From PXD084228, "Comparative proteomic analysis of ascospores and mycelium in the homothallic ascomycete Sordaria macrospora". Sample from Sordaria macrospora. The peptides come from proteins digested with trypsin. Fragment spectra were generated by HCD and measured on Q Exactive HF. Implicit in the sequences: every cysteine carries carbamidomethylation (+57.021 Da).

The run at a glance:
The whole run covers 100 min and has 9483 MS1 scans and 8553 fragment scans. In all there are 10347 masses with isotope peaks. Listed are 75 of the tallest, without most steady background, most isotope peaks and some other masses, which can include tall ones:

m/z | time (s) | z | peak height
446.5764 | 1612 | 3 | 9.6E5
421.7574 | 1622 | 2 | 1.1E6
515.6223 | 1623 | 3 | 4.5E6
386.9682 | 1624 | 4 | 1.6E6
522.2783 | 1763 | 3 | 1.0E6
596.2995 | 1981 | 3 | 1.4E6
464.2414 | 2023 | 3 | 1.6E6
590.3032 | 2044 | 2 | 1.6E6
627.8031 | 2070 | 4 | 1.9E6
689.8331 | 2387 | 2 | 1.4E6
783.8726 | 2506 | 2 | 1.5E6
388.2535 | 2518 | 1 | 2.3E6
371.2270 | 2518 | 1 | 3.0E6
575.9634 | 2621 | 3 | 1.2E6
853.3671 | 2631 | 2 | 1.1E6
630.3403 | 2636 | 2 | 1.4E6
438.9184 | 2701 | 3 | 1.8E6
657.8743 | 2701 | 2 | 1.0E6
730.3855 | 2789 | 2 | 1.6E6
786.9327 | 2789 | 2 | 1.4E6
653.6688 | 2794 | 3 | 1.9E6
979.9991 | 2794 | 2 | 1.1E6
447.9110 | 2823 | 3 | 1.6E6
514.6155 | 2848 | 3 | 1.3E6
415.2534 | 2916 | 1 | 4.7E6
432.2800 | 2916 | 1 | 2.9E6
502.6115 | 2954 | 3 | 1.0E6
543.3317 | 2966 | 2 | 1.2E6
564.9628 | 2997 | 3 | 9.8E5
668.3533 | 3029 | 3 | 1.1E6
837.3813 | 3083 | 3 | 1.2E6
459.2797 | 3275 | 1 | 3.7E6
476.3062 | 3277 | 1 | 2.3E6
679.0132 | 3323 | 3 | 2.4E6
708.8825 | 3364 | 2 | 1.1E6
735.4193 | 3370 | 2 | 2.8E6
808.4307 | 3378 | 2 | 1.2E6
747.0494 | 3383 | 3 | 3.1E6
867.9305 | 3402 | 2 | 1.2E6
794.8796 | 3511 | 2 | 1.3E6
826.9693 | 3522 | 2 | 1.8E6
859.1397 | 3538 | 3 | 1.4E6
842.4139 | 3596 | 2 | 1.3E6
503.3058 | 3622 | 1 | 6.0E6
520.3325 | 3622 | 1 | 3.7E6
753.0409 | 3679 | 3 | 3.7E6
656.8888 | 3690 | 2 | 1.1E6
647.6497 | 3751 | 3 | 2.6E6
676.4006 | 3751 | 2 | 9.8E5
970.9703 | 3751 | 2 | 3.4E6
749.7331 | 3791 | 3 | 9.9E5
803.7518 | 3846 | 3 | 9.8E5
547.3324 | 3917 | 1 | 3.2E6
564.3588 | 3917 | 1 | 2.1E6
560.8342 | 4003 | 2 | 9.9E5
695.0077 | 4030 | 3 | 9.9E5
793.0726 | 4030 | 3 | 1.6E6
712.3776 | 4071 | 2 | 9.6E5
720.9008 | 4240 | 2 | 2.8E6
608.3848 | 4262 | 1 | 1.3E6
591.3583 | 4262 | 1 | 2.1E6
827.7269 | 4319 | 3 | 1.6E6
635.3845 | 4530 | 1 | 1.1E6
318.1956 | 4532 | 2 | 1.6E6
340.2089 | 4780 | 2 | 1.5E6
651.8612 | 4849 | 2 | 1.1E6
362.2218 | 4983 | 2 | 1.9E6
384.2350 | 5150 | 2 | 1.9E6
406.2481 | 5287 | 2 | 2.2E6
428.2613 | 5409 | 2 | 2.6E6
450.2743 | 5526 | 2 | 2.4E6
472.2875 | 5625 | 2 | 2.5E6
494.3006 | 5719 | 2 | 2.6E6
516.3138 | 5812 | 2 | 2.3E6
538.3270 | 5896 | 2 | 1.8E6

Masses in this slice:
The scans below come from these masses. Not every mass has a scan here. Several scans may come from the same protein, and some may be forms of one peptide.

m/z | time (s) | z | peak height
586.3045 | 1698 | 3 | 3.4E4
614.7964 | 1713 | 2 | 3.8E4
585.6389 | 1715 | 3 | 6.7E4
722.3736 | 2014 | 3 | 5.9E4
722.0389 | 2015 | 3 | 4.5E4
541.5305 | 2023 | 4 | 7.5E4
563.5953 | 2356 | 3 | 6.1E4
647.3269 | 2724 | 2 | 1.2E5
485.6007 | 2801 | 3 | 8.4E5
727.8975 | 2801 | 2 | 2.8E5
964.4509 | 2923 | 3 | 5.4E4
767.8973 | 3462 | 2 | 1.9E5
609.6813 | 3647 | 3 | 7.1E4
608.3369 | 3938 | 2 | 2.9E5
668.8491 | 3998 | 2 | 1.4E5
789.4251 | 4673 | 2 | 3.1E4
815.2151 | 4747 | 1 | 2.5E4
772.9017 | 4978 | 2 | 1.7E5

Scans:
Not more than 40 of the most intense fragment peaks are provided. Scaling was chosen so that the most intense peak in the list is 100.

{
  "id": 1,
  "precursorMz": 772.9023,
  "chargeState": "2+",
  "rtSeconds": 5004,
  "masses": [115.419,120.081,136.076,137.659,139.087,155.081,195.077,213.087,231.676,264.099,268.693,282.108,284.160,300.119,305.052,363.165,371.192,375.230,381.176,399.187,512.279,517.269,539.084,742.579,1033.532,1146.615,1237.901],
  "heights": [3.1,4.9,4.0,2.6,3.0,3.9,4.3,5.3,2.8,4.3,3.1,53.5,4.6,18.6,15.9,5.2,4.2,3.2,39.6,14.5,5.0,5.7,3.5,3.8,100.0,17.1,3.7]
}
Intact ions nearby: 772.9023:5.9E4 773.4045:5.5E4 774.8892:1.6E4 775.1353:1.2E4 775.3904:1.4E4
Annotated peaks: {"120.081": "immonium F", "155.081": "internal-PG", "195.077": "b2-18", "213.087": "b2", "282.108": "b3-18", "284.160": "internal-PSV", "300.119": "b3", "371.192": "a4", "381.176": "b4-18", "399.187": "b4", "517.269": "y9^2", "1033.532": "y9", "1146.615": "y10"}
Potential peptides:
1) DPSVIPGFVEELSR: highly likely, 90%
Source protein: Cytochrome P450 55A2 (SMACR_06378, A0A8S8ZM84)

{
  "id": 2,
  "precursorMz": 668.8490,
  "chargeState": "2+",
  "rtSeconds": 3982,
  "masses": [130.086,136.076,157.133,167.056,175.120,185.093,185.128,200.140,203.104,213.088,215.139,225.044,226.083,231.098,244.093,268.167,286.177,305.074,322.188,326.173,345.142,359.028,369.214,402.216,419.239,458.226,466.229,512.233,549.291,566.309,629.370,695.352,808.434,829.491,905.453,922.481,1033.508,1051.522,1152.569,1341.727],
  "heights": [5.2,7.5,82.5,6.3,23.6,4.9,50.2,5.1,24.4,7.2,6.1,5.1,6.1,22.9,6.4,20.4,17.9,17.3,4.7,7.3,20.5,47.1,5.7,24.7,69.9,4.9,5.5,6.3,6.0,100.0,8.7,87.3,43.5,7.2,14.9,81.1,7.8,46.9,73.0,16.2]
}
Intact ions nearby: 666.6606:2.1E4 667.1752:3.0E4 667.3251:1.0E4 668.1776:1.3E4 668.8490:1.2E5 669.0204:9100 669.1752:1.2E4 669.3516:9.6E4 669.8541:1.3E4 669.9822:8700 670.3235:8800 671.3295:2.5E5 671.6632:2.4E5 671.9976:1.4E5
Annotated peaks: {"157.133": "a2", "175.120": "y1", "185.128": "b2", "203.104": "internal-TE-28", "213.088": "internal-TE-18", "215.139": "internal-LT", "226.083": "internal-EN-18", "231.098": "internal-TE", "244.093": "internal-EN", "268.167": "b3-18", "286.177": "b3", "322.188": "y2", "345.142": "internal-TEN", "402.216": "y3-17", "419.239": "y3", "458.226": "internal-LTEN", "512.233": "b5-17", "566.309": "y4", "695.352": "y5", "808.434": "y6", "905.453": "y7-17", "922.481": "y7", "1033.508": "y8-18", "1051.522": "y8", "1152.569": "y9"}
Potential peptides:
1) ALTENLEFPFR: almost certain, 99%
Source protein: Cytochrome P450 55A2 (SMACR_06378, A0A8S8ZM84)

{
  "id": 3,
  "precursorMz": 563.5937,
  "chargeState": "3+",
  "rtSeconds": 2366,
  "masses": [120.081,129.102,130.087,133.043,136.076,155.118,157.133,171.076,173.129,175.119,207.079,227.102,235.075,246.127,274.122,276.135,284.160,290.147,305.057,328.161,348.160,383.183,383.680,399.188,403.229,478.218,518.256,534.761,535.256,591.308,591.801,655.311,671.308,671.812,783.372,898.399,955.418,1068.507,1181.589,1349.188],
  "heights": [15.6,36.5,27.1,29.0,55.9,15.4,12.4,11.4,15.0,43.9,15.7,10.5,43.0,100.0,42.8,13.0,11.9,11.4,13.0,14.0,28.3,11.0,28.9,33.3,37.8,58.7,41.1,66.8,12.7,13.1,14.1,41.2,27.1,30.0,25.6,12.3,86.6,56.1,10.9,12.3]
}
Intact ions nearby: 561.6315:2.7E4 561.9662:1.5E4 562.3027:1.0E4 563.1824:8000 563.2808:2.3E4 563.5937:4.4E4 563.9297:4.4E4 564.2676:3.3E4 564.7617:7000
Annotated peaks: {"133.043": "immonium C(cam)", "171.076": "b2-64", "175.119": "y1", "207.079": "a2", "235.075": "b2", "246.127": "internal-IC-28", "274.122": "internal-IC", "284.160": "b3-64", "290.147": "y2", "328.161": "y5^2", "348.160": "b3", "383.183": "y6-18^2", "383.680": "y6-17^2", "403.229": "y3", "478.218": "y8^2", "518.256": "y4", "534.761": "y9^2", "591.308": "y10^2", "655.311": "y5", "671.308": "y11^2", "671.812": "y11^2+i", "783.372": "y6", "898.399": "y7", "955.418": "y8", "1068.507": "y9", "1181.589": "y10"}
Potential peptides:
1) M[Oxidation]SICILGDQHDIDR: almost certain, 99%
Source protein: Ribosomal protein (SMACR_06705, A0A8S8ZX73)

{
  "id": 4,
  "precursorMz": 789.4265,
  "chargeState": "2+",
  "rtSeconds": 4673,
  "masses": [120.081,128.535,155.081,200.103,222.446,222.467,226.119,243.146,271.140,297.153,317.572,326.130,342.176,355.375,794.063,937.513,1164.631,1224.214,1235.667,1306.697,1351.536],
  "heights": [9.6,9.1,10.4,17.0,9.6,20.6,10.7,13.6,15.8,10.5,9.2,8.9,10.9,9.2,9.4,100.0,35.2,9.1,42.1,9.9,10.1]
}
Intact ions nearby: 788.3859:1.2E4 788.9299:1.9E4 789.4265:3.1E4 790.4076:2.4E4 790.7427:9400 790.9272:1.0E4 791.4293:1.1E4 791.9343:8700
Annotated peaks: {"120.081": "immonium F", "200.103": "b3", "243.146": "a4", "271.140": "b4", "342.176": "b5", "937.513": "y7", "1164.631": "y9", "1235.667": "y10", "1306.697": "y11"}
Potential peptides:
1) AGAAAANIPLYEFLR with an M+1 precursor: highly likely, 90%
Source protein: Enolase (SMACR_06842, A0A8S8ZMS1)

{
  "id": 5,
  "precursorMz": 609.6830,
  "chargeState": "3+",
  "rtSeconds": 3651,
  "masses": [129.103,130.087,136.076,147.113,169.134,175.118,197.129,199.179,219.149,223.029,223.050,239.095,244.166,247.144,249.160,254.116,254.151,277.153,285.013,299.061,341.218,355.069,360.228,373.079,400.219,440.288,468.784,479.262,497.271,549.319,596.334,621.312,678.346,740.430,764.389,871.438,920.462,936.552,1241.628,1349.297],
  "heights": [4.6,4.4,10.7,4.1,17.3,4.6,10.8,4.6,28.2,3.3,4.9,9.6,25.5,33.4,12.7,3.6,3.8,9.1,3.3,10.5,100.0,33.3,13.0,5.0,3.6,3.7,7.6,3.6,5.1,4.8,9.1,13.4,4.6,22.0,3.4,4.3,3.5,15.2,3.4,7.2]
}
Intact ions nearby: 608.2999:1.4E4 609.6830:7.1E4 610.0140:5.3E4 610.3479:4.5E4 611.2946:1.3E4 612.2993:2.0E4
Annotated peaks: {"129.103": "y1-18", "130.087": "y1-17", "147.113": "y1", "169.134": "internal-PV-28", "197.129": "internal-PV", "219.149": "a2", "244.166": "y2", "247.144": "b2", "254.151": "internal-PVG", "341.218": "y3", "360.228": "b3", "440.288": "y4", "468.784": "y10^2", "497.271": "internal-PVGATA", "740.430": "y8", "936.552": "y10"}
Potential peptides:
1) FVIISTTEPVGATAVPPK: highly likely, 90%
Source protein: Eukaryotic translation initiation factor 3 subunit B (PRT1, A0A8S9A3D2)

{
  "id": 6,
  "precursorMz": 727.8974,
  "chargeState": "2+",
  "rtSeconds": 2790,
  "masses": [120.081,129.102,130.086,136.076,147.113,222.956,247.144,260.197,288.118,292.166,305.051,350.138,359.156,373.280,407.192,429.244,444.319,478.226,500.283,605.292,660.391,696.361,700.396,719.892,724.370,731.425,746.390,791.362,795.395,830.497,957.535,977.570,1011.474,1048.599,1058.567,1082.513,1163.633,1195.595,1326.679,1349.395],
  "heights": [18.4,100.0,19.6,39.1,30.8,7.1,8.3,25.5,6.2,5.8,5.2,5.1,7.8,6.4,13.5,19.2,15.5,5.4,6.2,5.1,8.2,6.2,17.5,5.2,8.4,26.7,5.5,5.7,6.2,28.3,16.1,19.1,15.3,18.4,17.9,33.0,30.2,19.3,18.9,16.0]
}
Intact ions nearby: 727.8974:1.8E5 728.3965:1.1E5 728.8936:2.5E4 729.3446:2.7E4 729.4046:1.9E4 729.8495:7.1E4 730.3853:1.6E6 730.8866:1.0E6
Annotated peaks: {"120.081": "immonium F", "129.102": "y1-18", "130.086": "y1-17", "136.076": "immonium Y", "147.113": "y1", "247.144": "internal-FV", "260.197": "y2", "288.118": "internal-ASE", "292.166": "b2", "359.156": "internal-ASEA", "373.280": "y3", "407.192": "b3", "444.319": "y4", "478.226": "b4", "660.391": "y6", "724.370": "b6", "731.425": "y7", "795.395": "b7", "830.497": "y8", "977.570": "y9", "1011.474": "b9", "1048.599": "y10", "1082.513": "b10", "1163.633": "y11", "1195.595": "b11", "1326.679": "y12"}
Potential peptides:
1) KYDAFVASEALIK: almost certain, 99%
Source protein: Ribosomal protein (SMACR_06705, A0A8S8ZX73)

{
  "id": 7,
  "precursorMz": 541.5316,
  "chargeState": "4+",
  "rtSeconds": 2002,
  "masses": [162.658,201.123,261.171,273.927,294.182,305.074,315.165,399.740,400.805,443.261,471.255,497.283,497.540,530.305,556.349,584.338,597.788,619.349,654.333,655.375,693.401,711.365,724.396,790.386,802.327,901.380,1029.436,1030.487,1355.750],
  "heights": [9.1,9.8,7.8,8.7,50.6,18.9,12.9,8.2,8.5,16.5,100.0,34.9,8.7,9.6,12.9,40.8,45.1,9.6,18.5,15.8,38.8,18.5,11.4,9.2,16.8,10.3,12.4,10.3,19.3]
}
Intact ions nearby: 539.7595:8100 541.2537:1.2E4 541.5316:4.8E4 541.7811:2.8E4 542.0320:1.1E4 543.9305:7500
Annotated peaks: {"201.123": "internal-LS", "294.182": "y2", "315.165": "b3", "443.261": "a5", "471.255": "b5", "584.338": "b6", "597.788": "y10^2", "654.333": "y11^2", "655.375": "b7", "724.396": "b8-18", "790.386": "y14^2"}
Potential peptides:
1) KGEGVIASNLSANRDEEVFK: highly likely, 90%
Source protein: Cytochrome P450 55A2 (SMACR_06378, A0A8S8ZM84)

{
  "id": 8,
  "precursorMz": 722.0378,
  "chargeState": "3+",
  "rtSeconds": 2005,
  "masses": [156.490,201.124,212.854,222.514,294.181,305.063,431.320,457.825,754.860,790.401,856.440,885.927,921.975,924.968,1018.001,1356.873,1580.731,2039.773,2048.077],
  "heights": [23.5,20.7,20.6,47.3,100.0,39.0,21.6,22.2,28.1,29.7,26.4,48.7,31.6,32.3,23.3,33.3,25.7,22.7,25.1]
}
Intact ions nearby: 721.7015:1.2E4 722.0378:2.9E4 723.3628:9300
Annotated peaks: {"294.181": "y2", "754.860": "y13^2", "790.401": "y14^2", "856.440": "b9", "885.927": "b17^2", "924.968": "y17^2", "1018.001": "y19^2"}
Potential peptides:
1) KGEGVIASNLSANRDEEVFK with an M+1 precursor: highly likely, 90%
Source protein: Cytochrome P450 55A2 (SMACR_06378, A0A8S8ZM84)

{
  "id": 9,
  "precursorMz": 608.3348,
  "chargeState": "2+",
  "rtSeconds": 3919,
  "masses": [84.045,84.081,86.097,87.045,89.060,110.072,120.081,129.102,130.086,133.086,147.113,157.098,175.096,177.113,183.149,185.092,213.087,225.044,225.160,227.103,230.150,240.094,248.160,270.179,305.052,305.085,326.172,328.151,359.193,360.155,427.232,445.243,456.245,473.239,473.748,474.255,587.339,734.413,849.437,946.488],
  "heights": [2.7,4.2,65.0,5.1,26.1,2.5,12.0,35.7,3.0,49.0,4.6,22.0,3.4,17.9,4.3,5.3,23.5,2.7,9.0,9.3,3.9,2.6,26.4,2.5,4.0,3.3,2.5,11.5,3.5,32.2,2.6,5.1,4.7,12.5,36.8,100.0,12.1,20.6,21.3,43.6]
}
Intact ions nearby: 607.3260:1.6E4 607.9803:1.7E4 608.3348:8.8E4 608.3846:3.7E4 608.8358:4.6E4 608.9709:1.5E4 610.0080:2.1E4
Annotated peaks: {"84.045": "immonium E-18", "84.081": "immonium K-17", "86.097": "immonium L/I", "120.081": "immonium F", "129.102": "a2", "130.086": "y1-17", "147.113": "y1", "157.098": "b2", "185.092": "internal-PD-28", "213.087": "internal-PD", "227.103": "internal-PE", "230.150": "y2-18", "248.160": "y2", "270.179": "b3", "326.172": "internal-LPD", "328.151": "internal-PET", "359.193": "y3-18", "360.155": "internal-PDF", "456.245": "y4-18", "473.239": "internal-LPDF", "473.748": "y8^2", "474.255": "y4", "587.339": "y5", "734.413": "y6", "849.437": "y7", "946.488": "y8"}
Potential peptides:
1) GVLPDFLPETK: almost certain, 99%
Source protein: Malate synthase (SMACR_05223, A0A8S8ZTF3)

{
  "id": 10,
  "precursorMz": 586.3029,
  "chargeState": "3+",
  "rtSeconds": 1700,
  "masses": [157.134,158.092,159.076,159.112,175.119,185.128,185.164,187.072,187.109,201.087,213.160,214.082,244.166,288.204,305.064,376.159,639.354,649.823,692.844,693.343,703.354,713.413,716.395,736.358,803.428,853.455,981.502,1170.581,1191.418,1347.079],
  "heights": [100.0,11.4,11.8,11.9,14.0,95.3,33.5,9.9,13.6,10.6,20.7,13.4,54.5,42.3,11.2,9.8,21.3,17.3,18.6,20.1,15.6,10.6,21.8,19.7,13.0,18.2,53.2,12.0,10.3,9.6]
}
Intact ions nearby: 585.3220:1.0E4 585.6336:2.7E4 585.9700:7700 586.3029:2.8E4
Annotated peaks: {"157.134": "a2", "158.092": "y1-17", "159.076": "internal-AS", "159.112": "internal-VS-28", "175.119": "y1", "185.128": "b2", "185.164": "internal-LV-28", "187.109": "internal-VS", "201.087": "internal-EA", "213.160": "internal-LV", "288.204": "y2", "692.844": "y14^2", "693.343": "y14^2+i", "716.395": "y6", "736.358": "y15^2", "853.455": "y7", "981.502": "y9"}
Potential peptides:
1) ALVSSGASTGAHEAVELR with an M+2 precursor: highly likely, 90%
Source protein: Enolase (SMACR_06842, A0A8S8ZMS1)

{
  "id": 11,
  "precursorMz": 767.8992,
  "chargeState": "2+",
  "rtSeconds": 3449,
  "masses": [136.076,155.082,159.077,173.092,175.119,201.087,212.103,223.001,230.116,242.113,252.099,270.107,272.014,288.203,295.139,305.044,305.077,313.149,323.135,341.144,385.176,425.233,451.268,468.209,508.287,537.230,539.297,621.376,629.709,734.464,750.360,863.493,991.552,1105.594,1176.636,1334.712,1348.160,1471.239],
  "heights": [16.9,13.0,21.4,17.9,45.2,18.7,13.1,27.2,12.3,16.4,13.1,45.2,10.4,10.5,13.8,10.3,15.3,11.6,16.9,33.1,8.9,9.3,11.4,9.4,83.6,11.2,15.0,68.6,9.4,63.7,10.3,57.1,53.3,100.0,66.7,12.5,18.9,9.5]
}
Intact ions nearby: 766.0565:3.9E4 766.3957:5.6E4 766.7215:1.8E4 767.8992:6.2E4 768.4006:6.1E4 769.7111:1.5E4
Annotated peaks: {"136.076": "immonium Y", "159.077": "internal-AS", "173.092": "a2", "175.119": "y1", "201.087": "b2", "212.103": "internal-ASA-18", "230.116": "internal-ASA", "270.107": "b3-18", "288.203": "y2", "341.144": "b4-18", "451.268": "y3", "508.287": "y4", "621.376": "y5", "734.464": "y6", "863.493": "y7", "991.552": "y8", "1105.594": "y9", "1176.636": "y10", "1334.712": "y12"}
Potential peptides:
1) EASAANQELLGYLR: almost certain, 99%
Source protein: Cytochrome P450 55A2 (SMACR_06378, A0A8S8ZM84)

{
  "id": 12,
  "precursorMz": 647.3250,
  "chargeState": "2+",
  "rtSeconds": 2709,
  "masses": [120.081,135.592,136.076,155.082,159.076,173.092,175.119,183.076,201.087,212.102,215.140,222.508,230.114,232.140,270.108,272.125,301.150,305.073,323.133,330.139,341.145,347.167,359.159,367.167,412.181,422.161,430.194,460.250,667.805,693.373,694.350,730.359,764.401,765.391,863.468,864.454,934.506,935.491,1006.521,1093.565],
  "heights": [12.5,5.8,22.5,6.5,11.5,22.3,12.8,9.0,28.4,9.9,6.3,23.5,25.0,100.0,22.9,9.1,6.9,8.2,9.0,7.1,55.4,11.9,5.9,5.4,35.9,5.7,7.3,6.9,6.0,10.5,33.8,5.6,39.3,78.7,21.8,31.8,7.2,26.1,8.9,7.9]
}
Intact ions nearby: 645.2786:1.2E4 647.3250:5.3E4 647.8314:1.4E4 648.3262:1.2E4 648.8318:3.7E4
Annotated peaks: {"120.081": "immonium F", "159.076": "internal-AS", "173.092": "a2", "175.119": "y1", "183.076": "b2-18", "201.087": "b2", "212.102": "internal-ASA-18", "230.114": "internal-ASA", "232.140": "y2", "270.108": "b3-18", "301.150": "internal-ASAA", "330.139": "y3-17", "341.145": "b4-18", "347.167": "y3", "359.159": "b4", "412.181": "b5-18", "430.194": "b5", "460.250": "y4", "694.350": "y6", "765.391": "y7", "864.454": "y8", "935.491": "y9", "1006.521": "y10", "1093.565": "y11"}
Potential peptides:
1) EASAAVASFIN[Deamidated]GR: almost certain, 99%
Source protein: Elongation factor 3 (SMACR_03040, A0A8S8ZNZ7)

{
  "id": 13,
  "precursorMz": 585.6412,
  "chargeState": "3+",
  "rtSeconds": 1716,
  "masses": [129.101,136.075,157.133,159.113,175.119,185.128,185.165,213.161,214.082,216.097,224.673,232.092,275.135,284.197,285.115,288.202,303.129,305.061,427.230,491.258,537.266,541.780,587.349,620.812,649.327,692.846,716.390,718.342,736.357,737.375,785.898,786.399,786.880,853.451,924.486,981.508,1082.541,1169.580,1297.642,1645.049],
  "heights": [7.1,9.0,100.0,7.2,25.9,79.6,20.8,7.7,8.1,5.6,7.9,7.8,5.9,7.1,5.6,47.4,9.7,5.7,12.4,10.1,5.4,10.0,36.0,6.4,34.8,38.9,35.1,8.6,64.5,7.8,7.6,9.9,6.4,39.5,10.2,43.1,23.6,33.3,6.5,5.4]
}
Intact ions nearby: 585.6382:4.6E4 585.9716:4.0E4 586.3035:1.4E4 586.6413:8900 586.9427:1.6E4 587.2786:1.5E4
Annotated peaks: {"157.133": "a2", "175.119": "y1", "185.128": "b2", "185.165": "internal-LV-28", "213.161": "internal-LV", "214.082": "internal-SSG-18", "216.097": "internal-SGA", "232.092": "internal-SSG", "284.197": "b3", "288.202": "y2", "303.129": "internal-SSGA", "427.230": "y7^2", "491.258": "y9^2", "541.780": "y10^2", "587.349": "y5", "620.812": "y12^2", "649.327": "y13^2", "692.846": "y14^2", "716.390": "y6", "736.357": "y15^2", "785.898": "y16^2", "786.399": "y16^2+i", "853.451": "y7", "924.486": "y8", "981.508": "y9", "1082.541": "y10", "1169.580": "y11", "1297.642": "y13"}
Potential peptides:
1) ALVSSGASTGAHEAVELR: almost certain, 99%
Source protein: Enolase (SMACR_06842, A0A8S8ZMS1)

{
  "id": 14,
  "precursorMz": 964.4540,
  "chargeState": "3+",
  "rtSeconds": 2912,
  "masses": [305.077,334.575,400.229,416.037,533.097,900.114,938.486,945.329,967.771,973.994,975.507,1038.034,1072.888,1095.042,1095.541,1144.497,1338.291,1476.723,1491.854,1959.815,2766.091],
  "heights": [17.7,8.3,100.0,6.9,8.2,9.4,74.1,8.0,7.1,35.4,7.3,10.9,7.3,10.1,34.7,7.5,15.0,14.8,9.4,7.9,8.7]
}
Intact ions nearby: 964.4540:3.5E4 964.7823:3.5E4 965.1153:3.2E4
Annotated peaks: {"400.229": "y3", "938.486": "y17^2", "973.994": "y18^2", "1038.034": "y19^2", "1095.042": "y20^2"}
Potential peptides:
1) [Acetyl]-ADSSDNANQAPAIDETPISPSRPDPQR: about even, 60%
2) other: about even, 40%
Source protein: RPEL repeat protein (SMACR_07386, A0A8S8ZGV9), if the peptide is right

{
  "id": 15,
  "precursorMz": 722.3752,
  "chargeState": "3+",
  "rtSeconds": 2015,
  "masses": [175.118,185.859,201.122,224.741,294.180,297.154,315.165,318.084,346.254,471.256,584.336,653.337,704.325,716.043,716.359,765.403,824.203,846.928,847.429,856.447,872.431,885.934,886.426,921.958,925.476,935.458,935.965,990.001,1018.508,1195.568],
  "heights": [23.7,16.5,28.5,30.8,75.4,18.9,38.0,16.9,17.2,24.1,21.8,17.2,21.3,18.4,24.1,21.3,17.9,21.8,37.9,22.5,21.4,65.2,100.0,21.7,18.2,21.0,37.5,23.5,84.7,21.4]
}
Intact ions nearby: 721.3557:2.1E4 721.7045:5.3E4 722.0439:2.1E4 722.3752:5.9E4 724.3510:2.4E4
Annotated peaks: {"201.122": "internal-LS", "294.180": "y2", "297.154": "b3-18", "315.165": "b3", "471.256": "b5", "584.336": "b6", "716.043": "p-18^3", "716.359": "p-17^3", "847.429": "y15^2", "856.447": "b9", "886.426": "b17^2", "925.476": "y17^2", "935.965": "b18^2", "990.001": "y18^2", "1018.508": "y19^2", "1195.568": "y10"}
Potential peptides:
1) KGEGVIASNLSAN[Deamidated]RDEEVFK with an M+1 precursor: more likely than not, 65%
2) KGEGVIASNLSANRDEEVFK with an M+2 precursor: less likely, 20%
The extra dalton could be deamidation or an isotope peak.
Source protein: Cytochrome P450 55A2 (SMACR_06378, A0A8S8ZM84)

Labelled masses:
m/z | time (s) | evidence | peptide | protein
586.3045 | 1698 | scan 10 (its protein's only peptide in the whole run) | ALVSSGASTGAHEAVELR with an M+2 precursor | Enolase (A0A8S8ZMS1) (rests on one peptide)
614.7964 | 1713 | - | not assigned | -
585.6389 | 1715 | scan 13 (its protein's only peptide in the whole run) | ALVSSGASTGAHEAVELR | Enolase (A0A8S8ZMS1) (rests on one peptide)
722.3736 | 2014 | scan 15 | KGEGVIASNLSAN[Deamidated]RDEEVFK with an M+1 precursor (uncertain) | Cytochrome P450 55A2 (A0A8S8ZM84)
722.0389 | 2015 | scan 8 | KGEGVIASNLSANRDEEVFK with an M+1 precursor | Cytochrome P450 55A2 (A0A8S8ZM84)
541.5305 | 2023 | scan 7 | KGEGVIASNLSANRDEEVFK | Cytochrome P450 55A2 (A0A8S8ZM84)
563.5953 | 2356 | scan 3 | M[Oxidation]SICILGDQHDIDR | Ribosomal protein (A0A8S8ZX73)
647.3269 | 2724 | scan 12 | EASAAVASFIN[Deamidated]GR | Elongation factor 3 (A0A8S8ZNZ7)
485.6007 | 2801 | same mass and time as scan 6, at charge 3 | KYDAFVASEALIK | Ribosomal protein (A0A8S8ZX73)
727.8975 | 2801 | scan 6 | KYDAFVASEALIK | Ribosomal protein (A0A8S8ZX73)
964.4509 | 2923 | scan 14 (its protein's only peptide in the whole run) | [Acetyl]-ADSSDNANQAPAIDETPISPSRPDPQR (uncertain) | RPEL repeat protein (A0A8S8ZGV9), if the peptide is right (rests on one peptide)
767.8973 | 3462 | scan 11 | EASAANQELLGYLR | Cytochrome P450 55A2 (A0A8S8ZM84)
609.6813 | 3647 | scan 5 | FVIISTTEPVGATAVPPK | PRT1
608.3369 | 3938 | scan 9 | GVLPDFLPETK | Malate synthase (A0A8S8ZTF3)
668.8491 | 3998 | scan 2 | ALTENLEFPFR | Cytochrome P450 55A2 (A0A8S8ZM84)
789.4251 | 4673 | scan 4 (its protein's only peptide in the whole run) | AGAAAANIPLYEFLR with an M+1 precursor | Enolase (A0A8S8ZMS1) (rests on one peptide)
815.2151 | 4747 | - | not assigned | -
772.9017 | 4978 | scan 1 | DPSVIPGFVEELSR | Cytochrome P450 55A2 (A0A8S8ZM84)

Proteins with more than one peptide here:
- Scans 1, 2, 7, 8, 11 and 15: 4 peptides of Cytochrome P450 55A2 (SMACR_06378, A0A8S8ZM84). These scans cover residues 43-53, 225-238, 310-323 and 349-368 of its 444 residues.
- Scans 3 and 6: 2 peptides of Ribosomal protein (SMACR_06705, A0A8S8ZX73). These scans cover residues 63-76 and 106-118 of its 217 residues.
- Scans 4, 10 and 13: 2 peptides of Enolase (SMACR_06842, A0A8S8ZMS1). These scans cover residues 32-49 and 121-135 of its 436 residues.